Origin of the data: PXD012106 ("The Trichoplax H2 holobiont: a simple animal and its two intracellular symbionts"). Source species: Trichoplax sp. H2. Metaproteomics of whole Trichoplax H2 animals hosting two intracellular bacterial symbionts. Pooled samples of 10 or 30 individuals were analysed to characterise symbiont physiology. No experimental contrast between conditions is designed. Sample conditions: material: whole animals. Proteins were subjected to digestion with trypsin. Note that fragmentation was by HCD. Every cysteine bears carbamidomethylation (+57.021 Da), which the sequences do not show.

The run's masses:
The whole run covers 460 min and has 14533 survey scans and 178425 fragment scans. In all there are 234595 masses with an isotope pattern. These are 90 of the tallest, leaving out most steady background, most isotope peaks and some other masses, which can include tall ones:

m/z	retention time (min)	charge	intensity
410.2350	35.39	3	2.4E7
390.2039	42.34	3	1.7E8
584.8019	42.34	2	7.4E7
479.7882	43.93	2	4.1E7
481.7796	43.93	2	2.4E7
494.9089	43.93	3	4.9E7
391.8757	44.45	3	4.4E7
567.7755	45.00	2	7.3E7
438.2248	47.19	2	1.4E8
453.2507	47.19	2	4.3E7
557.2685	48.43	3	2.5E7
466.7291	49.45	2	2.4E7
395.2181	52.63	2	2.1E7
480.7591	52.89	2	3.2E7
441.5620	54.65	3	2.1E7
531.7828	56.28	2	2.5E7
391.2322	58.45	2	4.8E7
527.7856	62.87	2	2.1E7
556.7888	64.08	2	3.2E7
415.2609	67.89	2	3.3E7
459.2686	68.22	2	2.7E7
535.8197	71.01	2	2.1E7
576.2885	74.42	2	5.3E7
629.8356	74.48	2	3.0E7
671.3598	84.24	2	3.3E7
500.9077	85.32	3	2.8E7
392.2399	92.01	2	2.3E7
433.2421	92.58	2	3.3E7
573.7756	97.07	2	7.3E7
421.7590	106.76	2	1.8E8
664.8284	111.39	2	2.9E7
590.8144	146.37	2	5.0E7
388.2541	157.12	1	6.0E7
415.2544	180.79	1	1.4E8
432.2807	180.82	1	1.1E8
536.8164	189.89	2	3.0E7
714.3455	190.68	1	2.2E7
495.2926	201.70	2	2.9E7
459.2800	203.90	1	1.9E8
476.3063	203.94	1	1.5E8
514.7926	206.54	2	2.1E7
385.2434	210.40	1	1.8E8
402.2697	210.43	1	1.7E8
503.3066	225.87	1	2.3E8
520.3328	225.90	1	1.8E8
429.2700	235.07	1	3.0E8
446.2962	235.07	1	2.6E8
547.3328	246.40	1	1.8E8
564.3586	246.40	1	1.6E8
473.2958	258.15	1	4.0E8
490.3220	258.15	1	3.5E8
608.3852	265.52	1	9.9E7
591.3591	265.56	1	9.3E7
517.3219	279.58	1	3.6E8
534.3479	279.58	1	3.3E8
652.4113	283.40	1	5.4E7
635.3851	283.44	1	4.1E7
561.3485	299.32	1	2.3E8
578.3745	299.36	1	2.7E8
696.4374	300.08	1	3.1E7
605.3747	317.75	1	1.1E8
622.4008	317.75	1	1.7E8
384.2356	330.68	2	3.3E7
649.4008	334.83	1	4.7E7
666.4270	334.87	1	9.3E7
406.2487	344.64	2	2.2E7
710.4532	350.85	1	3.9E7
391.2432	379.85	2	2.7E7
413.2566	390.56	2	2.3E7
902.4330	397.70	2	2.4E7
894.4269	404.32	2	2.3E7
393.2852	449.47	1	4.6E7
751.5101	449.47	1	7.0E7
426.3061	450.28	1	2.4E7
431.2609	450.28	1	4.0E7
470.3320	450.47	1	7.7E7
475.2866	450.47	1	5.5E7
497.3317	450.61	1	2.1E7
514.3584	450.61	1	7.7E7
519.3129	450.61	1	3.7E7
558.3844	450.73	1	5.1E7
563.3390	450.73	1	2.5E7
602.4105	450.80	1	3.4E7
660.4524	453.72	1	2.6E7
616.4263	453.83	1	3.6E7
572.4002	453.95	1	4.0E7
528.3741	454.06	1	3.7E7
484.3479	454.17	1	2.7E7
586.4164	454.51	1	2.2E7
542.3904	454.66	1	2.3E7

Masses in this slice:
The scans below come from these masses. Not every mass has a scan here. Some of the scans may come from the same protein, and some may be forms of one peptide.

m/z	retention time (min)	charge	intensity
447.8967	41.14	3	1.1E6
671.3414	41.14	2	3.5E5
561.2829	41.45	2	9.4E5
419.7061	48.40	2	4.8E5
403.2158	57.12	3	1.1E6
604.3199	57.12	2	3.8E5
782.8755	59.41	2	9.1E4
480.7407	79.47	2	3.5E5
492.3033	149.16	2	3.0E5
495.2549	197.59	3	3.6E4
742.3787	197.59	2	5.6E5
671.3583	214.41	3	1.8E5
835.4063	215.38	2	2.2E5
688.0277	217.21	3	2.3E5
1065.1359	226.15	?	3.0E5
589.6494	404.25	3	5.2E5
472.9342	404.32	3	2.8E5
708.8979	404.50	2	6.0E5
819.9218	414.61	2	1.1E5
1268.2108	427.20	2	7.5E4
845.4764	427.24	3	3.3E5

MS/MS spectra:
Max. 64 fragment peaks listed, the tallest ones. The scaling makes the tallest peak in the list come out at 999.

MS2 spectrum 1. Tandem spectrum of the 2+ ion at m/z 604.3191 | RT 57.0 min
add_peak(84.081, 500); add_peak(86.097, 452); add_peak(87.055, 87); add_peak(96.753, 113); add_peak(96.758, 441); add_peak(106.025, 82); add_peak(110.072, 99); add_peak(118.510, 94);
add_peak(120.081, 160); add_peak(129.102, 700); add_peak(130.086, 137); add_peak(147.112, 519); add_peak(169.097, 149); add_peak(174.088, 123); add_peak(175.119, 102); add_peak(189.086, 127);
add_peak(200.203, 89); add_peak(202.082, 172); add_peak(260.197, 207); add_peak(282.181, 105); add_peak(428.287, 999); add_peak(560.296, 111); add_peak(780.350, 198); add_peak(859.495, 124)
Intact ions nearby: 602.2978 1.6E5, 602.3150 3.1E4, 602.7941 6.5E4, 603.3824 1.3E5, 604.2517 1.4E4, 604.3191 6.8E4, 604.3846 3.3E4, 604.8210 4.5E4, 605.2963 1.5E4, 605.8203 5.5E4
Plausible peptides:
  NSFTSKDPAIK	99%
Protein: Importin N-terminal domain-containing protein (TRIADDRAFT_54185, B3RRC4, Trichoplax adhaerens)
Fragment assignments:
add_peak(84.081, 500) [imm. K-NH3]; add_peak(86.097, 452) [imm. L/I]; add_peak(87.055, 87) [a1]; add_peak(96.753, 113) [?]; add_peak(96.758, 441) [?]; add_peak(106.025, 82) [?]; add_peak(110.072, 99) [?]; add_peak(118.510, 94) [?];
add_peak(120.081, 160) [imm. F]; add_peak(129.102, 700) [y1-H2O]; add_peak(130.086, 137) [y1-NH3]; add_peak(147.112, 519) [y1]; add_peak(169.097, 149) [PA internal]; add_peak(174.088, 123) [a2]; add_peak(175.119, 102) [?]; add_peak(189.086, 127) [TS internal];
add_peak(200.203, 89) [?]; add_peak(202.082, 172) [b2]; add_peak(260.197, 207) [y2]; add_peak(282.181, 105) [PAI internal]; add_peak(428.287, 999) [y4]; add_peak(560.296, 111) [?]; add_peak(780.350, 198) [b7]; add_peak(859.495, 124) [y8]

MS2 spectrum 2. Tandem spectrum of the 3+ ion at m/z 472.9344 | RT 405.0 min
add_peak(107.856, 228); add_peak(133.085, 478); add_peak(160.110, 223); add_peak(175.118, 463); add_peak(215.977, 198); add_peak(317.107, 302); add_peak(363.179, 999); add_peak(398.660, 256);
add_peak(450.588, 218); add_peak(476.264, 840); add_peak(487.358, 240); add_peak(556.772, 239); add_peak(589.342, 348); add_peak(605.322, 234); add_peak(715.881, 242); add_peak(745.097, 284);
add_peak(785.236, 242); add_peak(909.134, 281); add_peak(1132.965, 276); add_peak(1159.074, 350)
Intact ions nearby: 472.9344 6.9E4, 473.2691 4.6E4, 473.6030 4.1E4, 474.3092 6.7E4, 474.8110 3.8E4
Plausible peptides:
  SNDILTAIILGMR	90%
Protein: Importin N-terminal domain-containing protein (TRIADDRAFT_54185, B3RRC4, Trichoplax adhaerens)
Fragment assignments:
add_peak(107.856, 228) [?]; add_peak(133.085, 478) [?]; add_peak(160.110, 223) [?]; add_peak(175.118, 463) [y1]; add_peak(215.977, 198) [?]; add_peak(317.107, 302) [b3]; add_peak(363.179, 999) [y3]; add_peak(398.660, 256) [?];
add_peak(450.588, 218) [?]; add_peak(476.264, 840) [y4]; add_peak(487.358, 240) [?]; add_peak(556.772, 239) [?]; add_peak(589.342, 348) [y5]; add_peak(605.322, 234) [?]; add_peak(715.881, 242) [?]; add_peak(745.097, 284) [?];
add_peak(785.236, 242) [?]; add_peak(909.134, 281) [?]; add_peak(1132.965, 276) [?]; add_peak(1159.074, 350) [?]

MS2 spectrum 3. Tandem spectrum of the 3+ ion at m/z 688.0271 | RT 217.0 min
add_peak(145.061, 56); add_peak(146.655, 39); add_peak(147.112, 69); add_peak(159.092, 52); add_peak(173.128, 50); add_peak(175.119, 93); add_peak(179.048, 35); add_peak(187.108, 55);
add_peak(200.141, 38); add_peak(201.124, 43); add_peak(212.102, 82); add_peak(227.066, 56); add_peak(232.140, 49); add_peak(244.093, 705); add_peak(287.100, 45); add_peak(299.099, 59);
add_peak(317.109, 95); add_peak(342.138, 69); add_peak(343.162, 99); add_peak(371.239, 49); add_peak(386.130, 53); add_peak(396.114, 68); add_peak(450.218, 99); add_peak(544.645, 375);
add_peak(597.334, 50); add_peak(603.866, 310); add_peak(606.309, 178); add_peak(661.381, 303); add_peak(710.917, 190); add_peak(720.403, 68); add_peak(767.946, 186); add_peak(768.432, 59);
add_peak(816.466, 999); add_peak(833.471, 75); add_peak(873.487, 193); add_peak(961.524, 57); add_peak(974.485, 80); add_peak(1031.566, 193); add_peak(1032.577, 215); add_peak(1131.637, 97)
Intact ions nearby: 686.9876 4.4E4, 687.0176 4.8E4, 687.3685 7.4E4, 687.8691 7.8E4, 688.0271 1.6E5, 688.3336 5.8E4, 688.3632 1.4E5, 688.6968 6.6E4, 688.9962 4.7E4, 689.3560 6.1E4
Plausible peptides:
  GSGDNPNVDINILRPEVPR	99%
Protein: Importin N-terminal domain-containing protein (TRIADDRAFT_54185, B3RRC4, Trichoplax adhaerens)
Fragment assignments:
add_peak(145.061, 56) [b2]; add_peak(146.655, 39) [?]; add_peak(147.112, 69) [?]; add_peak(159.092, 52) [?]; add_peak(173.128, 50) [?]; add_peak(175.119, 93) [y1]; add_peak(179.048, 35) [?]; add_peak(187.108, 55) [?];
add_peak(200.141, 38) [?]; add_peak(201.124, 43) [?]; add_peak(212.102, 82) [NP internal]; add_peak(227.066, 56) [?]; add_peak(232.140, 49) [?]; add_peak(244.093, 705) [?]; add_peak(287.100, 45) [GDN internal]; add_peak(299.099, 59) [b4-H2O];
add_peak(317.109, 95) [b4]; add_peak(342.138, 69) [?]; add_peak(343.162, 99) [?]; add_peak(371.239, 49) [y3]; add_peak(386.130, 53) [?]; add_peak(396.114, 68) [?]; add_peak(450.218, 99) [?]; add_peak(544.645, 375) [?];
add_peak(597.334, 50) [y5]; add_peak(603.866, 310) [y10²⁺]; add_peak(606.309, 178) [?]; add_peak(661.381, 303) [y11²⁺]; add_peak(710.917, 190) [y12²⁺]; add_peak(720.403, 68) [?]; add_peak(767.946, 186) [y13²⁺]; add_peak(768.432, 59) [?];
add_peak(816.466, 999) [y14²⁺]; add_peak(833.471, 75) [?]; add_peak(873.487, 193) [y15²⁺]; add_peak(961.524, 57) [?]; add_peak(974.485, 80) [?]; add_peak(1031.566, 193) [?]; add_peak(1032.577, 215) [?]; add_peak(1131.637, 97) [?]
Probable co-eluting peptide: DQVAQLLGVSTDK, charge 2, m/z 687.37; its peaks: 147.112 = y1, 244.093 = b2, 343.162 = b3, 450.218 = y4, 606.309 = y6, 1031.566 = y10

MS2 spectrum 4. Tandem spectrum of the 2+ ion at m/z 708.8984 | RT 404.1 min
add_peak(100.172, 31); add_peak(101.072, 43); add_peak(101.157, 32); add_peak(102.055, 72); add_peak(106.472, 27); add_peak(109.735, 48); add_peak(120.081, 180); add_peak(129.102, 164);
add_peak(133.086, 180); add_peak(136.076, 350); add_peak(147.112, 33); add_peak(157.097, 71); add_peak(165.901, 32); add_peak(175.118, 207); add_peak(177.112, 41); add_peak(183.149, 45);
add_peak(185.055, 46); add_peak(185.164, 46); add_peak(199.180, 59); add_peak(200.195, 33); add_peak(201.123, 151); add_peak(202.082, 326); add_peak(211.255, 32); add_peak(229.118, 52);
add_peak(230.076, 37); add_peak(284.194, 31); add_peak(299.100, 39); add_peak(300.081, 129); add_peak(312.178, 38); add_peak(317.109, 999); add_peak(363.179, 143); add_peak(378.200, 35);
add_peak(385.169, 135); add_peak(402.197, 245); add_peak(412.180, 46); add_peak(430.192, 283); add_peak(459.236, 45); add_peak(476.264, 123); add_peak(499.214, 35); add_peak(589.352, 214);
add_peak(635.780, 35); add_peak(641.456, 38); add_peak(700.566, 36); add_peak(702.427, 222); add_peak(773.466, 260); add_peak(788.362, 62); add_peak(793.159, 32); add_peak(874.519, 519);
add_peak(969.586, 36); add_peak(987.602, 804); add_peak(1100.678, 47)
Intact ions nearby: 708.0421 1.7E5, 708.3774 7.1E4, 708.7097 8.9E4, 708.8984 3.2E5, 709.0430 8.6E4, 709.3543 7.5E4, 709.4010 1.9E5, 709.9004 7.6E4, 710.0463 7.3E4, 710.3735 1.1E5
Same neutral mass as scan 2, at another charge. Recurring here: that scan's b3, y1, y3, y4 and y5.
Plausible peptides:
  SNDILTAIILGMR	99%
Protein: Importin N-terminal domain-containing protein (TRIADDRAFT_54185, B3RRC4, Trichoplax adhaerens)
Fragment assignments:
add_peak(100.172, 31) [?]; add_peak(101.072, 43) [?]; add_peak(101.157, 32) [?]; add_peak(102.055, 72) [?]; add_peak(106.472, 27) [?]; add_peak(109.735, 48) [?]; add_peak(120.081, 180) [?]; add_peak(129.102, 164) [?];
add_peak(133.086, 180) [?]; add_peak(136.076, 350) [?]; add_peak(147.112, 33) [?]; add_peak(157.097, 71) [?]; add_peak(165.901, 32) [?]; add_peak(175.118, 207) [y1]; add_peak(177.112, 41) [?]; add_peak(183.149, 45) [?];
add_peak(185.055, 46) [b2-NH3]; add_peak(185.164, 46) [?]; add_peak(199.180, 59) [?]; add_peak(200.195, 33) [?]; add_peak(201.123, 151) [DI-CO internal]; add_peak(202.082, 326) [b2]; add_peak(211.255, 32) [?]; add_peak(229.118, 52) [DI internal];
add_peak(230.076, 37) [ND internal]; add_peak(284.194, 31) [ILG internal]; add_peak(299.100, 39) [b3-H2O]; add_peak(300.081, 129) [b3-NH3]; add_peak(312.178, 38) [?]; add_peak(317.109, 999) [b3]; add_peak(363.179, 143) [y3]; add_peak(378.200, 35) [?];
add_peak(385.169, 135) [?]; add_peak(402.197, 245) [a4]; add_peak(412.180, 46) [b4-H2O]; add_peak(430.192, 283) [b4]; add_peak(459.236, 45) [y4-NH3]; add_peak(476.264, 123) [y4]; add_peak(499.214, 35) [?]; add_peak(589.352, 214) [y5];
add_peak(635.780, 35) [?]; add_peak(641.456, 38) [?]; add_peak(700.566, 36) [?]; add_peak(702.427, 222) [y6]; add_peak(773.466, 260) [y7]; add_peak(788.362, 62) [?]; add_peak(793.159, 32) [?]; add_peak(874.519, 519) [y8];
add_peak(969.586, 36) [y9-H2O]; add_peak(987.602, 804) [y9]; add_peak(1100.678, 47) [y10]

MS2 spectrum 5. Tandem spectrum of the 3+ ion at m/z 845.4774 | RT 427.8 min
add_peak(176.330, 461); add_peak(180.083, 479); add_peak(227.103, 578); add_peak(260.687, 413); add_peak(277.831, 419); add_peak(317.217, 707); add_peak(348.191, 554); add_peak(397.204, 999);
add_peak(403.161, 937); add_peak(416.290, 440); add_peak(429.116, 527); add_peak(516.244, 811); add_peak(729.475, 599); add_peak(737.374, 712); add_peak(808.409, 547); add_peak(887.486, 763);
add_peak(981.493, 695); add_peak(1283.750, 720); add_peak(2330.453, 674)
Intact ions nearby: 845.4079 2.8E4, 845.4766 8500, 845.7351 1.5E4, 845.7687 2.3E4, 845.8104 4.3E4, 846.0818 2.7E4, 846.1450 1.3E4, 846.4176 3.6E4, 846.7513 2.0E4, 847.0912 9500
Plausible peptides:
  ICELLPEVAINPDVIESLIGVLK	60%
Protein: Importin N-terminal domain-containing protein (TRIADDRAFT_54185, B3RRC4, Trichoplax adhaerens), if the peptide is right
Fragment assignments:
add_peak(176.330, 461) [?]; add_peak(180.083, 479) [?]; add_peak(227.103, 578) [?]; add_peak(260.687, 413) [?]; add_peak(277.831, 419) [?]; add_peak(317.217, 707) [?]; add_peak(348.191, 554) [?]; add_peak(397.204, 999) [?];
add_peak(403.161, 937) [b3]; add_peak(416.290, 440) [y4]; add_peak(429.116, 527) [?]; add_peak(516.244, 811) [b4]; add_peak(729.475, 599) [y7]; add_peak(737.374, 712) [?]; add_peak(808.409, 547) [?]; add_peak(887.486, 763) [?];
add_peak(981.493, 695) [?]; add_peak(1283.750, 720) [?]; add_peak(2330.453, 674) [?]

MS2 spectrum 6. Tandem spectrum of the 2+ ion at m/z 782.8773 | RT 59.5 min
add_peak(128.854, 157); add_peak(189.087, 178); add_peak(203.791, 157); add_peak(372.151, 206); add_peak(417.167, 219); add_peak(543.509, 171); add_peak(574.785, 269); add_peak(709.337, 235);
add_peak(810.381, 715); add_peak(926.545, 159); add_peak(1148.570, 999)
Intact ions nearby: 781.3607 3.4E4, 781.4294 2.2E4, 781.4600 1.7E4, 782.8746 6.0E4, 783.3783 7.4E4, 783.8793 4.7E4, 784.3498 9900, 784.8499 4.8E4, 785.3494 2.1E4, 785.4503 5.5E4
Plausible peptides:
  TSNNPIQTTDSTASK	90%
Protein: Death domain-containing protein (TRIADDRAFT_60669, B3S921, Trichoplax adhaerens)
Fragment assignments:
add_peak(128.854, 157) [?]; add_peak(189.087, 178) [b2]; add_peak(203.791, 157) [?]; add_peak(372.151, 206) [?]; add_peak(417.167, 219) [b4]; add_peak(543.509, 171) [?]; add_peak(574.785, 269) [y11²⁺]; add_peak(709.337, 235) [y7];
add_peak(810.381, 715) [y8]; add_peak(926.545, 159) [?]; add_peak(1148.570, 999) [y11]

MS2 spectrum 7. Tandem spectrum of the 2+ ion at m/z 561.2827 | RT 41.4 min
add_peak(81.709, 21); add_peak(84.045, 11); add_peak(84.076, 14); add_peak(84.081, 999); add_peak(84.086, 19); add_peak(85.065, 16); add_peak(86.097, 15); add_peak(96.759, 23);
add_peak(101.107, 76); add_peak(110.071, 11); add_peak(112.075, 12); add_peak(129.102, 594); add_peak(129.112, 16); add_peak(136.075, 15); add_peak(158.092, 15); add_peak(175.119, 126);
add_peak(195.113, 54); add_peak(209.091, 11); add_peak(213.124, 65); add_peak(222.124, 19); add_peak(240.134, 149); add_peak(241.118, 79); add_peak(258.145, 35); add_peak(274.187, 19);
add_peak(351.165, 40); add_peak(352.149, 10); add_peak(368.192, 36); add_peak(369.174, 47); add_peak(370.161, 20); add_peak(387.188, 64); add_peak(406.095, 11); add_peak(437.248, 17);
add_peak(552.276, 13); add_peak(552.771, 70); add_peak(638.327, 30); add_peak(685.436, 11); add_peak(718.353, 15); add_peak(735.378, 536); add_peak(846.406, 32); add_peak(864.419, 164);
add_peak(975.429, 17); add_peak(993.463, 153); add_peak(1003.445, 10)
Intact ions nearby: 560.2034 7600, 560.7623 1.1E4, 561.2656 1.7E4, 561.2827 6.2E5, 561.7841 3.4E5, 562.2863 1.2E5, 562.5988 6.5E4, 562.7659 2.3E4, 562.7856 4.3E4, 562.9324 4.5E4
Plausible peptides:
  KEEPSNYVR	99%
Protein: Importin N-terminal domain-containing protein (TRIADDRAFT_54185, B3RRC4, Trichoplax adhaerens)
Fragment assignments:
add_peak(81.709, 21) [?]; add_peak(84.045, 11) [imm. E-H2O]; add_peak(84.076, 14) [?]; add_peak(84.081, 999) [imm. K-NH3]; add_peak(84.086, 19) [?]; add_peak(85.065, 16) [?]; add_peak(86.097, 15) [?]; add_peak(96.759, 23) [?];
add_peak(101.107, 76) [a1]; add_peak(110.071, 11) [?]; add_peak(112.075, 12) [?]; add_peak(129.102, 594) [?]; add_peak(129.112, 16) [imm. R]; add_peak(136.075, 15) [imm. Y]; add_peak(158.092, 15) [y1-NH3]; add_peak(175.119, 126) [y1];
add_peak(195.113, 54) [?]; add_peak(209.091, 11) [?]; add_peak(213.124, 65) [?]; add_peak(222.124, 19) [?]; add_peak(240.134, 149) [b2-H2O]; add_peak(241.118, 79) [b2-NH3]; add_peak(258.145, 35) [b2]; add_peak(274.187, 19) [y2];
add_peak(351.165, 40) [?]; add_peak(352.149, 10) [?]; add_peak(368.192, 36) [y6²⁺]; add_peak(369.174, 47) [b3-H2O]; add_peak(370.161, 20) [b3-NH3]; add_peak(387.188, 64) [b3]; add_peak(406.095, 11) [?]; add_peak(437.248, 17) [y3];
add_peak(552.276, 13) [parent-H2O²⁺]; add_peak(552.771, 70) [parent-NH3²⁺]; add_peak(638.327, 30) [y5]; add_peak(685.436, 11) [?]; add_peak(718.353, 15) [y6-NH3]; add_peak(735.378, 536) [y6]; add_peak(846.406, 32) [y7-H2O]; add_peak(864.419, 164) [y7];
add_peak(975.429, 17) [?]; add_peak(993.463, 153) [y8]; add_peak(1003.445, 10) [?]

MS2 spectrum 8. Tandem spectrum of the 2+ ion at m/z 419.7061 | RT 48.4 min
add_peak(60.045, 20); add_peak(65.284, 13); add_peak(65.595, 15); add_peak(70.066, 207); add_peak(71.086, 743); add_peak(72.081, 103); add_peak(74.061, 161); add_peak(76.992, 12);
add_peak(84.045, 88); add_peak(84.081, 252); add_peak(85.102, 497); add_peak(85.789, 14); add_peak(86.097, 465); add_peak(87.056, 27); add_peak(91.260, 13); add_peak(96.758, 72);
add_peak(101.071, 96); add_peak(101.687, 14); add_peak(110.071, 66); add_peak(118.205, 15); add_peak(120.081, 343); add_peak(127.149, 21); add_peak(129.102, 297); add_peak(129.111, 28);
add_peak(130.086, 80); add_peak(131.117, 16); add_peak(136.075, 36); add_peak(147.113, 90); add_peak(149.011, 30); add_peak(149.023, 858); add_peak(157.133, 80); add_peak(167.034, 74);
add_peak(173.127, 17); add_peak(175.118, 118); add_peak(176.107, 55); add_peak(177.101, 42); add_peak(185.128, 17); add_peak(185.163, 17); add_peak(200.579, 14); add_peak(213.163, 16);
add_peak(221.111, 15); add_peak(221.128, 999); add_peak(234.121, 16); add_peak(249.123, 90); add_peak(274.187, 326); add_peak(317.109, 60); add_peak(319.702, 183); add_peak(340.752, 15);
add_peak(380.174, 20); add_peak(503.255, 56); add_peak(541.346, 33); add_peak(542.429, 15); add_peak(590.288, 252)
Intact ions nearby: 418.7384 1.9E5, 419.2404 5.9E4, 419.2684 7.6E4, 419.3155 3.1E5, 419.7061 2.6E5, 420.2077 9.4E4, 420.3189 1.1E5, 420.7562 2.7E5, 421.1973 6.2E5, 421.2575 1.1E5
Plausible peptides:
  TFSNDVR	90%
Protein: Importin N-terminal domain-containing protein (TRIADDRAFT_54185, B3RRC4, Trichoplax adhaerens)
Fragment assignments:
add_peak(60.045, 20) [imm. S]; add_peak(65.284, 13) [?]; add_peak(65.595, 15) [?]; add_peak(70.066, 207) [?]; add_peak(71.086, 743) [?]; add_peak(72.081, 103) [imm. V]; add_peak(74.061, 161) [a1]; add_peak(76.992, 12) [?];
add_peak(84.045, 88) [?]; add_peak(84.081, 252) [?]; add_peak(85.102, 497) [?]; add_peak(85.789, 14) [?]; add_peak(86.097, 465) [?]; add_peak(87.056, 27) [imm. N]; add_peak(91.260, 13) [?]; add_peak(96.758, 72) [?];
add_peak(101.071, 96) [?]; add_peak(101.687, 14) [?]; add_peak(110.071, 66) [?]; add_peak(118.205, 15) [?]; add_peak(120.081, 343) [imm. F]; add_peak(127.149, 21) [?]; add_peak(129.102, 297) [?]; add_peak(129.111, 28) [?];
add_peak(130.086, 80) [?]; add_peak(131.117, 16) [?]; add_peak(136.075, 36) [?]; add_peak(147.113, 90) [?]; add_peak(149.011, 30) [?]; add_peak(149.023, 858) [?]; add_peak(157.133, 80) [?]; add_peak(167.034, 74) [?];
add_peak(173.127, 17) [?]; add_peak(175.118, 118) [y1]; add_peak(176.107, 55) [?]; add_peak(177.101, 42) [?]; add_peak(185.128, 17) [?]; add_peak(185.163, 17) [?]; add_peak(200.579, 14) [?]; add_peak(213.163, 16) [?];
add_peak(221.111, 15) [?]; add_peak(221.128, 999) [a2]; add_peak(234.121, 16) [?]; add_peak(249.123, 90) [b2]; add_peak(274.187, 326) [y2]; add_peak(317.109, 60) [SND internal]; add_peak(319.702, 183) [?]; add_peak(340.752, 15) [?];
add_peak(380.174, 20) [?]; add_peak(503.255, 56) [y4]; add_peak(541.346, 33) [?]; add_peak(542.429, 15) [?]; add_peak(590.288, 252) [y5]

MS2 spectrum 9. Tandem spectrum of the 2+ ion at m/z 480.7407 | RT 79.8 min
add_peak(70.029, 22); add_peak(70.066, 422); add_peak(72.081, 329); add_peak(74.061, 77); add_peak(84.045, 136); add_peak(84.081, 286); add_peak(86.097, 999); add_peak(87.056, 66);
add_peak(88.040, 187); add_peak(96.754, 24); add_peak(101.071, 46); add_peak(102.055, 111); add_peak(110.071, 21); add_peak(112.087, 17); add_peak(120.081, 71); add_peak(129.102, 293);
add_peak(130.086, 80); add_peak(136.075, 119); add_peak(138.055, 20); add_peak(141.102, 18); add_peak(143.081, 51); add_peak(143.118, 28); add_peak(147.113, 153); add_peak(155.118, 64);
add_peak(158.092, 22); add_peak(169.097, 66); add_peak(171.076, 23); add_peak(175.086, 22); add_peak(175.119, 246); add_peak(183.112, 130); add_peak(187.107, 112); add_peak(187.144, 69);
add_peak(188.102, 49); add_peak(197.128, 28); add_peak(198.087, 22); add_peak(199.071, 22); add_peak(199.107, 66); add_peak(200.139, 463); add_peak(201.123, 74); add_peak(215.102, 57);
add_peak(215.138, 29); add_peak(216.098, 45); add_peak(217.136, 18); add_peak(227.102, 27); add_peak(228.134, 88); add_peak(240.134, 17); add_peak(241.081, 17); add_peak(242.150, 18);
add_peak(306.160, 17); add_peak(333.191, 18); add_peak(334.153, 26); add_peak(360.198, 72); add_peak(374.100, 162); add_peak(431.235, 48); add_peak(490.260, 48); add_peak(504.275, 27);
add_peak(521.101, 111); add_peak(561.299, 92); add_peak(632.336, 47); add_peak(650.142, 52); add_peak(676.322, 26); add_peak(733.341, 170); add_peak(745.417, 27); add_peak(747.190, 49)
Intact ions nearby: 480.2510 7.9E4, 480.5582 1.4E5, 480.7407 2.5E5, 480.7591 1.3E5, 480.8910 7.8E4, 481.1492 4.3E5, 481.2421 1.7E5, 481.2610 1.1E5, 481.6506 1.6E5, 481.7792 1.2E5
Plausible peptides:
  NLGDASLDR	99%
Protein: Importin N-terminal domain-containing protein (TRIADDRAFT_54185, B3RRC4, Trichoplax adhaerens)
Fragment assignments:
add_peak(70.029, 22) [?]; add_peak(70.066, 422) [?]; add_peak(72.081, 329) [?]; add_peak(74.061, 77) [?]; add_peak(84.045, 136) [?]; add_peak(84.081, 286) [?]; add_peak(86.097, 999) [imm. L/I]; add_peak(87.056, 66) [a1];
add_peak(88.040, 187) [imm. D]; add_peak(96.754, 24) [?]; add_peak(101.071, 46) [?]; add_peak(102.055, 111) [?]; add_peak(110.071, 21) [?]; add_peak(112.087, 17) [imm. R-NH3]; add_peak(120.081, 71) [?]; add_peak(129.102, 293) [?];
add_peak(130.086, 80) [?]; add_peak(136.075, 119) [?]; add_peak(138.055, 20) [?]; add_peak(141.102, 18) [?]; add_peak(143.081, 51) [?]; add_peak(143.118, 28) [?]; add_peak(147.113, 153) [?]; add_peak(155.118, 64) [?];
add_peak(158.092, 22) [y1-NH3]; add_peak(169.097, 66) [?]; add_peak(171.076, 23) [?]; add_peak(175.086, 22) [?]; add_peak(175.119, 246) [y1]; add_peak(183.112, 130) [?]; add_peak(187.107, 112) [?]; add_peak(187.144, 69) [?];
add_peak(188.102, 49) [?]; add_peak(197.128, 28) [?]; add_peak(198.087, 22) [?]; add_peak(199.071, 22) [?]; add_peak(199.107, 66) [?]; add_peak(200.139, 463) [a2]; add_peak(201.123, 74) [?]; add_peak(215.102, 57) [?];
add_peak(215.138, 29) [?]; add_peak(216.098, 45) [?]; add_peak(217.136, 18) [?]; add_peak(227.102, 27) [?]; add_peak(228.134, 88) [b2]; add_peak(240.134, 17) [?]; add_peak(241.081, 17) [?]; add_peak(242.150, 18) [?];
add_peak(306.160, 17) [?]; add_peak(333.191, 18) [?]; add_peak(334.153, 26) [?]; add_peak(360.198, 72) [?]; add_peak(374.100, 162) [?]; add_peak(431.235, 48) [?]; add_peak(490.260, 48) [y4]; add_peak(504.275, 27) [?];
add_peak(521.101, 111) [?]; add_peak(561.299, 92) [y5]; add_peak(632.336, 47) [?]; add_peak(650.142, 52) [?]; add_peak(676.322, 26) [y6]; add_peak(733.341, 170) [y7]; add_peak(745.417, 27) [?]; add_peak(747.190, 49) [?]

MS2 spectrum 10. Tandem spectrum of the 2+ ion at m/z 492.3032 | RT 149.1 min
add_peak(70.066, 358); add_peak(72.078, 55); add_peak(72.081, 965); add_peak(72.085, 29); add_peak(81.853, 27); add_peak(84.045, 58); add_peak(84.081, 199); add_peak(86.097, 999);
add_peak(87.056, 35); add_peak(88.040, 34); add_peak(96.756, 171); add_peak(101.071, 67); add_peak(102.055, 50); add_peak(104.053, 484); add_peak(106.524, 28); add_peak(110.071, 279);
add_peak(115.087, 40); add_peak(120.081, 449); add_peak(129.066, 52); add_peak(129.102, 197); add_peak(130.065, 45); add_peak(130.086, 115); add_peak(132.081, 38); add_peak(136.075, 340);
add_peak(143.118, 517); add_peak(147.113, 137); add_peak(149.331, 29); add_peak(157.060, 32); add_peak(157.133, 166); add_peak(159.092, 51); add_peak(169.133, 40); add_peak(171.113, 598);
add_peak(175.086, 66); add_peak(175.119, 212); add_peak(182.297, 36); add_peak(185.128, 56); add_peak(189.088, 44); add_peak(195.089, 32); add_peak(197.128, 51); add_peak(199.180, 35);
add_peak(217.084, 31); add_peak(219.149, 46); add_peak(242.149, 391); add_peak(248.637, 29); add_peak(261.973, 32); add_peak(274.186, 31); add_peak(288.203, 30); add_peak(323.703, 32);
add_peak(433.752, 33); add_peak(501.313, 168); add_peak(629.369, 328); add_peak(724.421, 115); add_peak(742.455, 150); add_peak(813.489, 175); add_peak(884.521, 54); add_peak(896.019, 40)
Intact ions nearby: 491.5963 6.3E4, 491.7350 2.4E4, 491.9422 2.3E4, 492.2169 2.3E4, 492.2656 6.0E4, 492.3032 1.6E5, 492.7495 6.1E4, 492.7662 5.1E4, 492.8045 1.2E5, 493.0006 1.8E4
Plausible peptides:
  VAALQNLVR	99%
Protein: Importin N-terminal domain-containing protein (TRIADDRAFT_54185, B3RRC4, Trichoplax adhaerens)
Fragment assignments:
add_peak(70.066, 358) [?]; add_peak(72.078, 55) [?]; add_peak(72.081, 965) [imm. V]; add_peak(72.085, 29) [?]; add_peak(81.853, 27) [?]; add_peak(84.045, 58) [imm. Q-NH3]; add_peak(84.081, 199) [?]; add_peak(86.097, 999) [imm. L/I];
add_peak(87.056, 35) [imm. N]; add_peak(88.040, 34) [?]; add_peak(96.756, 171) [?]; add_peak(101.071, 67) [imm. Q]; add_peak(102.055, 50) [?]; add_peak(104.053, 484) [?]; add_peak(106.524, 28) [?]; add_peak(110.071, 279) [?];
add_peak(115.087, 40) [?]; add_peak(120.081, 449) [?]; add_peak(129.066, 52) [?]; add_peak(129.102, 197) [?]; add_peak(130.065, 45) [?]; add_peak(130.086, 115) [?]; add_peak(132.081, 38) [?]; add_peak(136.075, 340) [?];
add_peak(143.118, 517) [a2]; add_peak(147.113, 137) [?]; add_peak(149.331, 29) [?]; add_peak(157.060, 32) [?]; add_peak(157.133, 166) [AL-CO internal]; add_peak(159.092, 51) [?]; add_peak(169.133, 40) [?]; add_peak(171.113, 598) [b2];
add_peak(175.086, 66) [?]; add_peak(175.119, 212) [y1]; add_peak(182.297, 36) [?]; add_peak(185.128, 56) [AL internal]; add_peak(189.088, 44) [?]; add_peak(195.089, 32) [?]; add_peak(197.128, 51) [?]; add_peak(199.180, 35) [?];
add_peak(217.084, 31) [?]; add_peak(219.149, 46) [?]; add_peak(242.149, 391) [b3]; add_peak(248.637, 29) [?]; add_peak(261.973, 32) [?]; add_peak(274.186, 31) [y2]; add_peak(288.203, 30) [?]; add_peak(323.703, 32) [?];
add_peak(433.752, 33) [?]; add_peak(501.313, 168) [y4]; add_peak(629.369, 328) [y5]; add_peak(724.421, 115) [?]; add_peak(742.455, 150) [y6]; add_peak(813.489, 175) [y7]; add_peak(884.521, 54) [y8]; add_peak(896.019, 40) [?]

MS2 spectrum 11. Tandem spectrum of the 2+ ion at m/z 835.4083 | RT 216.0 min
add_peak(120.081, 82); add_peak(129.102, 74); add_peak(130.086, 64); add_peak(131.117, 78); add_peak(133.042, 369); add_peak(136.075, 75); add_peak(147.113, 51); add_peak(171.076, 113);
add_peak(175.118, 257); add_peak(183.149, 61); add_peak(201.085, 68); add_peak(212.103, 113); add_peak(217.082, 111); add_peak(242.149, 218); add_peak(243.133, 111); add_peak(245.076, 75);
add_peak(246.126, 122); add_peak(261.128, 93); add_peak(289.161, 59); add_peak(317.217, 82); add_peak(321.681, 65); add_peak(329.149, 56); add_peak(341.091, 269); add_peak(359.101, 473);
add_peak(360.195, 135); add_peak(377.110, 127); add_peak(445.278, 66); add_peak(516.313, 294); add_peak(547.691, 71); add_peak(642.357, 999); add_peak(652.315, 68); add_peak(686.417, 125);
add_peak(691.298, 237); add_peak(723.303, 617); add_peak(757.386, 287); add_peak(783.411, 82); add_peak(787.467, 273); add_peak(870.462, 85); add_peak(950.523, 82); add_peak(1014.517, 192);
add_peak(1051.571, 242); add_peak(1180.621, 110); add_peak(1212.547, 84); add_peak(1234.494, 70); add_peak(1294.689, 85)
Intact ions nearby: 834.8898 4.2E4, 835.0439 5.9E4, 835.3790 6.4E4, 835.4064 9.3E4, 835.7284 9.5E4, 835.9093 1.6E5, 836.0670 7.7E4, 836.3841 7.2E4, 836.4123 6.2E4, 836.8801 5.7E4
Plausible peptides:
  ESCLETYTGIAQGLK	99%
Protein: Importin N-terminal domain-containing protein (TRIADDRAFT_54185, B3RRC4, Trichoplax adhaerens)
Fragment assignments:
add_peak(120.081, 82) [?]; add_peak(129.102, 74) [y1-H2O]; add_peak(130.086, 64) [y1-NH3]; add_peak(131.117, 78) [?]; add_peak(133.042, 369) [imm. C(cam)]; add_peak(136.075, 75) [imm. Y]; add_peak(147.113, 51) [y1]; add_peak(171.076, 113) [?];
add_peak(175.118, 257) [?]; add_peak(183.149, 61) [?]; add_peak(201.085, 68) [?]; add_peak(212.103, 113) [?]; add_peak(217.082, 111) [b2]; add_peak(242.149, 218) [GIA internal]; add_peak(243.133, 111) [?]; add_peak(245.076, 75) [?];
add_peak(246.126, 122) [?]; add_peak(261.128, 93) [?]; add_peak(289.161, 59) [?]; add_peak(317.217, 82) [y3]; add_peak(321.681, 65) [?]; add_peak(329.149, 56) [?]; add_peak(341.091, 269) [?]; add_peak(359.101, 473) [b3-H2O];
add_peak(360.195, 135) [?]; add_peak(377.110, 127) [b3]; add_peak(445.278, 66) [y4]; add_peak(516.313, 294) [y5]; add_peak(547.691, 71) [?]; add_peak(642.357, 999) [?]; add_peak(652.315, 68) [?]; add_peak(686.417, 125) [y7];
add_peak(691.298, 237) [?]; add_peak(723.303, 617) [?]; add_peak(757.386, 287) [?]; add_peak(783.411, 82) [?]; add_peak(787.467, 273) [y8]; add_peak(870.462, 85) [?]; add_peak(950.523, 82) [y9]; add_peak(1014.517, 192) [?];
add_peak(1051.571, 242) [y10]; add_peak(1180.621, 110) [y11]; add_peak(1212.547, 84) [?]; add_peak(1234.494, 70) [?]; add_peak(1294.689, 85) [?]

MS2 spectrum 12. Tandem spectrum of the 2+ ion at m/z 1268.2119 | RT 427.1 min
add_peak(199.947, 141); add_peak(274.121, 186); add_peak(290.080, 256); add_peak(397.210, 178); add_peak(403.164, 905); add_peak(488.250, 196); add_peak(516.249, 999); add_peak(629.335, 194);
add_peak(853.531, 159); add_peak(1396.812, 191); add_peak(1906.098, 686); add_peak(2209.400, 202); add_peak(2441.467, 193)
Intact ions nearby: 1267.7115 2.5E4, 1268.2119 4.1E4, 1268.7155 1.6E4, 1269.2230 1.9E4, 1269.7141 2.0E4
Plausible peptides:
  ICELLPEVAINPDVIESLIGVLK with an M+1 precursor	60%
Protein: Importin N-terminal domain-containing protein (TRIADDRAFT_54185, B3RRC4, Trichoplax adhaerens), if the peptide is right
Fragment assignments:
add_peak(199.947, 141) [?]; add_peak(274.121, 186) [b2]; add_peak(290.080, 256) [CE internal]; add_peak(397.210, 178) [PEVA internal]; add_peak(403.164, 905) [b3]; add_peak(488.250, 196) [?]; add_peak(516.249, 999) [b4]; add_peak(629.335, 194) [b5];
add_peak(853.531, 159) [?]; add_peak(1396.812, 191) [y13]; add_peak(1906.098, 686) [y18]; add_peak(2209.400, 202) [?]; add_peak(2441.467, 193) [?]

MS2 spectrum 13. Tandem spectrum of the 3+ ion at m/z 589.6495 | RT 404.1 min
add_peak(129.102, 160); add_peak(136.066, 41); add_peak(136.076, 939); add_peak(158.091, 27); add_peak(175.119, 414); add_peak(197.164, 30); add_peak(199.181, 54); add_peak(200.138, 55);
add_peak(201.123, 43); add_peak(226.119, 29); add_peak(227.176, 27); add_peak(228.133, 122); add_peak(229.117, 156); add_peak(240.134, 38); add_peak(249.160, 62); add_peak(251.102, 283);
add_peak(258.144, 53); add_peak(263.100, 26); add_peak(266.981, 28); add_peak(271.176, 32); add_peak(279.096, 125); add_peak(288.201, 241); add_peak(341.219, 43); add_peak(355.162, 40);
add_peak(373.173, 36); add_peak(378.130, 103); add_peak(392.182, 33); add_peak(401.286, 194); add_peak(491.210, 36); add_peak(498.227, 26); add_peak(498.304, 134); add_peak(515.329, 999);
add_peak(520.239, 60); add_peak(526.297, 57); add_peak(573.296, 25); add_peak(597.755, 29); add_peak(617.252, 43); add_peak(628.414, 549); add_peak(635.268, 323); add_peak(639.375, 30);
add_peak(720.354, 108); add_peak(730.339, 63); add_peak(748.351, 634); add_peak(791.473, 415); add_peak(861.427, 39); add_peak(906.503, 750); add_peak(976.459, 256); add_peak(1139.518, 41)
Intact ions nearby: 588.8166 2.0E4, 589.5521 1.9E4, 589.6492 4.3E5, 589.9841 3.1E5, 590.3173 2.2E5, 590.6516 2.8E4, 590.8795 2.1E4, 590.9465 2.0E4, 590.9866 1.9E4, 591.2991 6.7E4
Plausible peptides:
  KEDFDLIDYLNLLR	99%
Protein: Importin N-terminal domain-containing protein (TRIADDRAFT_54185, B3RRC4, Trichoplax adhaerens)
Fragment assignments:
add_peak(129.102, 160) [?]; add_peak(136.066, 41) [?]; add_peak(136.076, 939) [imm. Y]; add_peak(158.091, 27) [y1-NH3]; add_peak(175.119, 414) [y1]; add_peak(197.164, 30) [?]; add_peak(199.181, 54) [LI-CO internal]; add_peak(200.138, 55) [LN-CO internal];
add_peak(201.123, 43) [DL-CO internal]; add_peak(226.119, 29) [?]; add_peak(227.176, 27) [LI internal]; add_peak(228.133, 122) [LN internal]; add_peak(229.117, 156) [DL internal]; add_peak(240.134, 38) [b2-H2O]; add_peak(249.160, 62) [?]; add_peak(251.102, 283) [DY-CO internal];
add_peak(258.144, 53) [b2]; add_peak(263.100, 26) [DF internal]; add_peak(266.981, 28) [?]; add_peak(271.176, 32) [y2-NH3]; add_peak(279.096, 125) [DY internal]; add_peak(288.201, 241) [y2]; add_peak(341.219, 43) [LNL internal]; add_peak(355.162, 40) [b3-H2O];
add_peak(373.173, 36) [b3]; add_peak(378.130, 103) [DFD internal]; add_peak(392.182, 33) [IDY internal]; add_peak(401.286, 194) [y3]; add_peak(491.210, 36) [DFDL internal]; add_peak(498.227, 26) [?]; add_peak(498.304, 134) [y4-NH3]; add_peak(515.329, 999) [y4];
add_peak(520.239, 60) [b4]; add_peak(526.297, 57) [?]; add_peak(573.296, 25) [?]; add_peak(597.755, 29) [?]; add_peak(617.252, 43) [b5-H2O]; add_peak(628.414, 549) [y5]; add_peak(635.268, 323) [b5]; add_peak(639.375, 30) [?];
add_peak(720.354, 108) [a6]; add_peak(730.339, 63) [b6-H2O]; add_peak(748.351, 634) [b6]; add_peak(791.473, 415) [y6]; add_peak(861.427, 39) [b7]; add_peak(906.503, 750) [y7]; add_peak(976.459, 256) [b8]; add_peak(1139.518, 41) [b9]

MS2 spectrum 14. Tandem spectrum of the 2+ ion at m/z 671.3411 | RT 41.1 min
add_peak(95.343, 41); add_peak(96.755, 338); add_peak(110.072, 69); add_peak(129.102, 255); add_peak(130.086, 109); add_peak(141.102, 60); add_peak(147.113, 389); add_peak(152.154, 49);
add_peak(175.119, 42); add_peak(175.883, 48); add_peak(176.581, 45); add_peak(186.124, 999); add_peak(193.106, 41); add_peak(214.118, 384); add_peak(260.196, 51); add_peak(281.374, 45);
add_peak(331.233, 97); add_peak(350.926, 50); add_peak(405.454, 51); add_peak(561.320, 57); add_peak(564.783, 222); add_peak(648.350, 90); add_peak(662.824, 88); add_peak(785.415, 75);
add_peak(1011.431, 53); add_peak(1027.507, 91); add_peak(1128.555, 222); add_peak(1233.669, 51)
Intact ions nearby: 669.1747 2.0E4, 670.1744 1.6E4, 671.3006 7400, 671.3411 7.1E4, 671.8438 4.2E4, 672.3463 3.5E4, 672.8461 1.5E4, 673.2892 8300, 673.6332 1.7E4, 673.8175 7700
Plausible peptides:
  NVTNQHSTEALK	99%
Protein: Importin N-terminal domain-containing protein (TRIADDRAFT_54185, B3RRC4, Trichoplax adhaerens)
Fragment assignments:
add_peak(95.343, 41) [?]; add_peak(96.755, 338) [?]; add_peak(110.072, 69) [imm. H]; add_peak(129.102, 255) [y1-H2O]; add_peak(130.086, 109) [y1-NH3]; add_peak(141.102, 60) [?]; add_peak(147.113, 389) [y1]; add_peak(152.154, 49) [?];
add_peak(175.119, 42) [?]; add_peak(175.883, 48) [?]; add_peak(176.581, 45) [?]; add_peak(186.124, 999) [a2]; add_peak(193.106, 41) [?]; add_peak(214.118, 384) [b2]; add_peak(260.196, 51) [y2]; add_peak(281.374, 45) [?];
add_peak(331.233, 97) [y3]; add_peak(350.926, 50) [?]; add_peak(405.454, 51) [?]; add_peak(561.320, 57) [y5]; add_peak(564.783, 222) [y10²⁺]; add_peak(648.350, 90) [y6]; add_peak(662.824, 88) [parent-NH3²⁺]; add_peak(785.415, 75) [y7];
add_peak(1011.431, 53) [b9]; add_peak(1027.507, 91) [y9]; add_peak(1128.555, 222) [y10]; add_peak(1233.669, 51) [?]

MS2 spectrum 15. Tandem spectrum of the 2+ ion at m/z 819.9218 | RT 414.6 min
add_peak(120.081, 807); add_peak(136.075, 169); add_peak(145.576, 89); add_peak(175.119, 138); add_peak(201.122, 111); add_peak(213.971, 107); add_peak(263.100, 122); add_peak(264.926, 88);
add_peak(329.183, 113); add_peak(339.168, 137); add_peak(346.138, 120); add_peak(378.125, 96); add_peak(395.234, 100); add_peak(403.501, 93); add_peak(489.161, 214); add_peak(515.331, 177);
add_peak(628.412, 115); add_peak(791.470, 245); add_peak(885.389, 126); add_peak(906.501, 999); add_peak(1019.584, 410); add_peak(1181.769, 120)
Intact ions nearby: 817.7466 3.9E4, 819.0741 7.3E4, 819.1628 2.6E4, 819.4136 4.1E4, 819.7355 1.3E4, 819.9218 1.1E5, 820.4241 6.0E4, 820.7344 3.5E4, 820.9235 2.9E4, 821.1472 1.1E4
Compared with scan 13, this peptide measures about 128.10 Da lighter. The peaks in common include that scan's y1, y4, y5, y6 and y7.
Plausible peptides:
  EDFDLIDYLNLLR	99%
Protein: Importin N-terminal domain-containing protein (TRIADDRAFT_54185, B3RRC4, Trichoplax adhaerens)
Fragment assignments:
add_peak(120.081, 807) [imm. F]; add_peak(136.075, 169) [imm. Y]; add_peak(145.576, 89) [?]; add_peak(175.119, 138) [y1]; add_peak(201.122, 111) [?]; add_peak(213.971, 107) [?]; add_peak(263.100, 122) [DF internal]; add_peak(264.926, 88) [?];
add_peak(329.183, 113) [?]; add_peak(339.168, 137) [?]; add_peak(346.138, 120) [?]; add_peak(378.125, 96) [DFD internal]; add_peak(395.234, 100) [?]; add_peak(403.501, 93) [?]; add_peak(489.161, 214) [b4-H2O]; add_peak(515.331, 177) [y4];
add_peak(628.412, 115) [y5]; add_peak(791.470, 245) [y6]; add_peak(885.389, 126) [?]; add_peak(906.501, 999) [y7]; add_peak(1019.584, 410) [y8]; add_peak(1181.769, 120) [?]

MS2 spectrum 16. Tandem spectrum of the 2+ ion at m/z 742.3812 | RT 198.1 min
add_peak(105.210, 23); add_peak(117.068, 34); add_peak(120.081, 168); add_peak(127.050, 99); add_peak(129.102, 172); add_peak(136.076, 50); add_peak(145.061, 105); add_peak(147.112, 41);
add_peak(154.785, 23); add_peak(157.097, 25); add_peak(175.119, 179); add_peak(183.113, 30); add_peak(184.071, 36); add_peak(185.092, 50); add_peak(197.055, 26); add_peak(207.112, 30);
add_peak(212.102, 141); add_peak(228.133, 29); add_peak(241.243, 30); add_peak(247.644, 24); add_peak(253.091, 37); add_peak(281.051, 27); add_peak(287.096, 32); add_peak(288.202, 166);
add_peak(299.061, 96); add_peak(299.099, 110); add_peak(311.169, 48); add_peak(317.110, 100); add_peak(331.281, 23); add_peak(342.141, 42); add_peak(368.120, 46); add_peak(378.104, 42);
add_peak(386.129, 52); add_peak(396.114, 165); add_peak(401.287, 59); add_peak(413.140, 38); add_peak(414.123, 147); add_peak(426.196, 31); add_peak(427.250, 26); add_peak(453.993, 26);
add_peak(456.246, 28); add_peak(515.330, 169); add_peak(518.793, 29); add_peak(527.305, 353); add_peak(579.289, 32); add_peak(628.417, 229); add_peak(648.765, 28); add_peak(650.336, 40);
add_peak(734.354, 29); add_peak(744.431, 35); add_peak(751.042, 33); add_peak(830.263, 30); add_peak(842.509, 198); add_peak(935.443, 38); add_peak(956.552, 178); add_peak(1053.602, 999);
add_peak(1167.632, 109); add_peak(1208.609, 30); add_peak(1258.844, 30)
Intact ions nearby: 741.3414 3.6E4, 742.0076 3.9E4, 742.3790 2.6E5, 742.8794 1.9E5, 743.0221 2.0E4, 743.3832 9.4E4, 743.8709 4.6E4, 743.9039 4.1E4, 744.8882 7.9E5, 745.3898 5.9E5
Against scan 3, this peptide measures about 578.31 Da lighter. Shared peaks include scan 3's b2, b4 and y1. Moved by the same mass, divided by the ion's charge: that scan's y14²⁺ to 527.305 (y9²⁺ here).
Plausible peptides:
  GSGDNPNVDINILR	99%
Protein: Importin N-terminal domain-containing protein (TRIADDRAFT_54185, B3RRC4, Trichoplax adhaerens)
Fragment assignments:
add_peak(105.210, 23) [?]; add_peak(117.068, 34) [a2]; add_peak(120.081, 168) [?]; add_peak(127.050, 99) [b2-H2O]; add_peak(129.102, 172) [?]; add_peak(136.076, 50) [?]; add_peak(145.061, 105) [b2]; add_peak(147.112, 41) [?];
add_peak(154.785, 23) [?]; add_peak(157.097, 25) [?]; add_peak(175.119, 179) [y1]; add_peak(183.113, 30) [?]; add_peak(184.071, 36) [b3-H2O]; add_peak(185.092, 50) [?]; add_peak(197.055, 26) [?]; add_peak(207.112, 30) [?];
add_peak(212.102, 141) [NP internal]; add_peak(228.133, 29) [IN internal]; add_peak(241.243, 30) [?]; add_peak(247.644, 24) [?]; add_peak(253.091, 37) [?]; add_peak(281.051, 27) [?]; add_peak(287.096, 32) [?]; add_peak(288.202, 166) [y2];
add_peak(299.061, 96) [?]; add_peak(299.099, 110) [b4-H2O]; add_peak(311.169, 48) [PNV internal]; add_peak(317.110, 100) [b4]; add_peak(331.281, 23) [?]; add_peak(342.141, 42) [?]; add_peak(368.120, 46) [?]; add_peak(378.104, 42) [?];
add_peak(386.129, 52) [?]; add_peak(396.114, 165) [?]; add_peak(401.287, 59) [y3]; add_peak(413.140, 38) [b5-H2O]; add_peak(414.123, 147) [b5-NH3]; add_peak(426.196, 31) [PNVD internal]; add_peak(427.250, 26) [?]; add_peak(453.993, 26) [?];
add_peak(456.246, 28) [DINI internal]; add_peak(515.330, 169) [y4]; add_peak(518.793, 29) [y9-NH3²⁺]; add_peak(527.305, 353) [y9²⁺]; add_peak(579.289, 32) [?]; add_peak(628.417, 229) [y5]; add_peak(648.765, 28) [?]; add_peak(650.336, 40) [?];
add_peak(734.354, 29) [?]; add_peak(744.431, 35) [?]; add_peak(751.042, 33) [?]; add_peak(830.263, 30) [?]; add_peak(842.509, 198) [y7]; add_peak(935.443, 38) [?]; add_peak(956.552, 178) [y8]; add_peak(1053.602, 999) [y9];
add_peak(1167.632, 109) [?]; add_peak(1208.609, 30) [?]; add_peak(1258.844, 30) [?]

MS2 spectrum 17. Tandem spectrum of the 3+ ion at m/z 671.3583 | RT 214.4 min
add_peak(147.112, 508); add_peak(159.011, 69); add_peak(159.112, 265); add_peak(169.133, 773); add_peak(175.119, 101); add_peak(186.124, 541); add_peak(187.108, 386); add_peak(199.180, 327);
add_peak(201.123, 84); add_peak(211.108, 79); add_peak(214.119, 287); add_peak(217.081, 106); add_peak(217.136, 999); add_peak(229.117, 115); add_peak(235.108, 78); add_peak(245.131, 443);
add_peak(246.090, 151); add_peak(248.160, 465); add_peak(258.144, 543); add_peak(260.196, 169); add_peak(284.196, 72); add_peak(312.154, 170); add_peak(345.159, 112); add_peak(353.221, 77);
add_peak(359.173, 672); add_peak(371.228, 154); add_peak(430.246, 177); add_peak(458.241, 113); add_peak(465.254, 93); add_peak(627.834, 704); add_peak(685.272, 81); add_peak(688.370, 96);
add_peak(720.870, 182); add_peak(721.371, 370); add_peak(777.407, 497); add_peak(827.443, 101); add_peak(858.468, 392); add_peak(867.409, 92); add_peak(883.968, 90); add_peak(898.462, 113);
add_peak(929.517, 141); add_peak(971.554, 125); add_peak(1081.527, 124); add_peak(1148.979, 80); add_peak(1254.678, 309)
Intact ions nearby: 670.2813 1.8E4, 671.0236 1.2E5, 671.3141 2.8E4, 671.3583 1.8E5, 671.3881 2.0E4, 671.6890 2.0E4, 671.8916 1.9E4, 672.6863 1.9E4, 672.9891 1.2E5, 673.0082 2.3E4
Plausible peptides: unidentified

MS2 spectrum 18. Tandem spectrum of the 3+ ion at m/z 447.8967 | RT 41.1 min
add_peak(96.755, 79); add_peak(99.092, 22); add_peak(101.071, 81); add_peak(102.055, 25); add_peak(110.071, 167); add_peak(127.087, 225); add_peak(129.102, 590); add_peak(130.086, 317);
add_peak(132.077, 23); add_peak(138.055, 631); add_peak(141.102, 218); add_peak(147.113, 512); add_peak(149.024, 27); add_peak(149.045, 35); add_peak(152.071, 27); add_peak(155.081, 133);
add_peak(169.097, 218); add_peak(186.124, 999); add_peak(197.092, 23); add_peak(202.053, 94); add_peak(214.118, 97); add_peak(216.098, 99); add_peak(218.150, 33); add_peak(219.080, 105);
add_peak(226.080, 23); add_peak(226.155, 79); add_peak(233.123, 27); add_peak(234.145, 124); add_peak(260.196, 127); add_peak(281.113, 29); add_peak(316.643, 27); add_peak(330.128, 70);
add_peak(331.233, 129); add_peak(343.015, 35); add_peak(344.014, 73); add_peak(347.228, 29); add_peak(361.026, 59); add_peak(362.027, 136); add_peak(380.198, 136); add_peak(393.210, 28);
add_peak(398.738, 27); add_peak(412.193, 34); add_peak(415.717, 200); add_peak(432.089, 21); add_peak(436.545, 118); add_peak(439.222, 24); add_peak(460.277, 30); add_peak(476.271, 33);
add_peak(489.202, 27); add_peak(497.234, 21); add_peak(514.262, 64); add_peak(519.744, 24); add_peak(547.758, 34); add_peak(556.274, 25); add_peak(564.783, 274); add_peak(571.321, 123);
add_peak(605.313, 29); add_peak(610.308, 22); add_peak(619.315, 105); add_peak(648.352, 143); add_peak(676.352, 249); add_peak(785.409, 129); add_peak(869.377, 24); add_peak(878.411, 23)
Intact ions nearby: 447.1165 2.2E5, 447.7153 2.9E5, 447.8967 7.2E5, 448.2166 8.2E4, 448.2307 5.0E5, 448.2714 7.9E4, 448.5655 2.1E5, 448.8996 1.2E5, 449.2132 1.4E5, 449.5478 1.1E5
Same neutral mass as scan 14, in a different charge state and at about the same time. Shared peaks include scan 14's b2, y1, y2, y3, y6, y7 and y10²⁺.
Plausible peptides:
  NVTNQHSTEALK	99%
Protein: Importin N-terminal domain-containing protein (TRIADDRAFT_54185, B3RRC4, Trichoplax adhaerens)
Fragment assignments:
add_peak(96.755, 79) [?]; add_peak(99.092, 22) [?]; add_peak(101.071, 81) [imm. Q]; add_peak(102.055, 25) [imm. E]; add_peak(110.071, 167) [imm. H]; add_peak(127.087, 225) [?]; add_peak(129.102, 590) [y1-H2O]; add_peak(130.086, 317) [y1-NH3];
add_peak(132.077, 23) [?]; add_peak(138.055, 631) [?]; add_peak(141.102, 218) [?]; add_peak(147.113, 512) [y1]; add_peak(149.024, 27) [?]; add_peak(149.045, 35) [?]; add_peak(152.071, 27) [?]; add_peak(155.081, 133) [?];
add_peak(169.097, 218) [?]; add_peak(186.124, 999) [a2]; add_peak(197.092, 23) [b2-NH3]; add_peak(202.053, 94) [?]; add_peak(214.118, 97) [b2]; add_peak(216.098, 99) [TN internal]; add_peak(218.150, 33) [?]; add_peak(219.080, 105) [?];
add_peak(226.080, 23) [?]; add_peak(226.155, 79) [?]; add_peak(233.123, 27) [?]; add_peak(234.145, 124) [?]; add_peak(260.196, 127) [y2]; add_peak(281.113, 29) [?]; add_peak(316.643, 27) [?]; add_peak(330.128, 70) [?];
add_peak(331.233, 129) [y3]; add_peak(343.015, 35) [?]; add_peak(344.014, 73) [?]; add_peak(347.228, 29) [?]; add_peak(361.026, 59) [?]; add_peak(362.027, 136) [?]; add_peak(380.198, 136) [?]; add_peak(393.210, 28) [y7²⁺];
add_peak(398.738, 27) [?]; add_peak(412.193, 34) [?]; add_peak(415.717, 200) [?]; add_peak(432.089, 21) [?]; add_peak(436.545, 118) [?]; add_peak(439.222, 24) [?]; add_peak(460.277, 30) [y4]; add_peak(476.271, 33) [?];
add_peak(489.202, 27) [?]; add_peak(497.234, 21) [?]; add_peak(514.262, 64) [y9²⁺]; add_peak(519.744, 24) [?]; add_peak(547.758, 34) [?]; add_peak(556.274, 25) [y10-NH3²⁺]; add_peak(564.783, 274) [y10²⁺]; add_peak(571.321, 123) [?];
add_peak(605.313, 29) [y11-H2O²⁺]; add_peak(610.308, 22) [?]; add_peak(619.315, 105) [?]; add_peak(648.352, 143) [y6]; add_peak(676.352, 249) [?]; add_peak(785.409, 129) [y7]; add_peak(869.377, 24) [?]; add_peak(878.411, 23) [?]

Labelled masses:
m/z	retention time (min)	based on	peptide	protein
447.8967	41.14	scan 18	NVTNQHSTEALK	Importin N-terminal domain-containing protein (B3RRC4)
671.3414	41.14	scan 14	NVTNQHSTEALK	Importin N-terminal domain-containing protein (B3RRC4)
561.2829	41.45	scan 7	KEEPSNYVR	Importin N-terminal domain-containing protein (B3RRC4)
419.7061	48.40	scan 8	TFSNDVR	Importin N-terminal domain-containing protein (B3RRC4)
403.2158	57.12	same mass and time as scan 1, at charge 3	NSFTSKDPAIK	Importin N-terminal domain-containing protein (B3RRC4)
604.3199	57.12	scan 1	NSFTSKDPAIK	Importin N-terminal domain-containing protein (B3RRC4)
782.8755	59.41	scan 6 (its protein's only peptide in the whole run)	TSNNPIQTTDSTASK	Death domain-containing protein (B3S921) (rests on one peptide)
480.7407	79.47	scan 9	NLGDASLDR	Importin N-terminal domain-containing protein (B3RRC4)
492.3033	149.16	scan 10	VAALQNLVR	Importin N-terminal domain-containing protein (B3RRC4)
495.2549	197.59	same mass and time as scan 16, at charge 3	GSGDNPNVDINILR	Importin N-terminal domain-containing protein (B3RRC4)
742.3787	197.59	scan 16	GSGDNPNVDINILR	Importin N-terminal domain-containing protein (B3RRC4)
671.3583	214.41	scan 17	unlabelled	-
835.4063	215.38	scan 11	ESCLETYTGIAQGLK	Importin N-terminal domain-containing protein (B3RRC4)
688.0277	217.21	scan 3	GSGDNPNVDINILRPEVPR	Importin N-terminal domain-containing protein (B3RRC4)
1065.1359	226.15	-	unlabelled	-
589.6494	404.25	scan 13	KEDFDLIDYLNLLR	Importin N-terminal domain-containing protein (B3RRC4)
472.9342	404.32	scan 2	SNDILTAIILGMR	Importin N-terminal domain-containing protein (B3RRC4)
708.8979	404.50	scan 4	SNDILTAIILGMR	Importin N-terminal domain-containing protein (B3RRC4)
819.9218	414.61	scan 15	EDFDLIDYLNLLR	Importin N-terminal domain-containing protein (B3RRC4)
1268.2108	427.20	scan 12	ICELLPEVAINPDVIESLIGVLK with an M+1 precursor (uncertain)	Importin N-terminal domain-containing protein (B3RRC4), if the peptide is right
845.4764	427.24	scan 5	ICELLPEVAINPDVIESLIGVLK (uncertain)	Importin N-terminal domain-containing protein (B3RRC4), if the peptide is right

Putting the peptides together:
- Scans 1, 2, 3, 4, 7, 8, 9, 10, 11, 13, 14, 15, 16 and 18: 12 peptides of Importin N-terminal domain-containing protein (TRIADDRAFT_54185, B3RRC4, Trichoplax adhaerens). These scans cover residues 56-66, 75-81, 129-140, 164-185, 229-237, 693-701 and 743-790 of its 866 residues. Scans 5 and 12 may belong here too.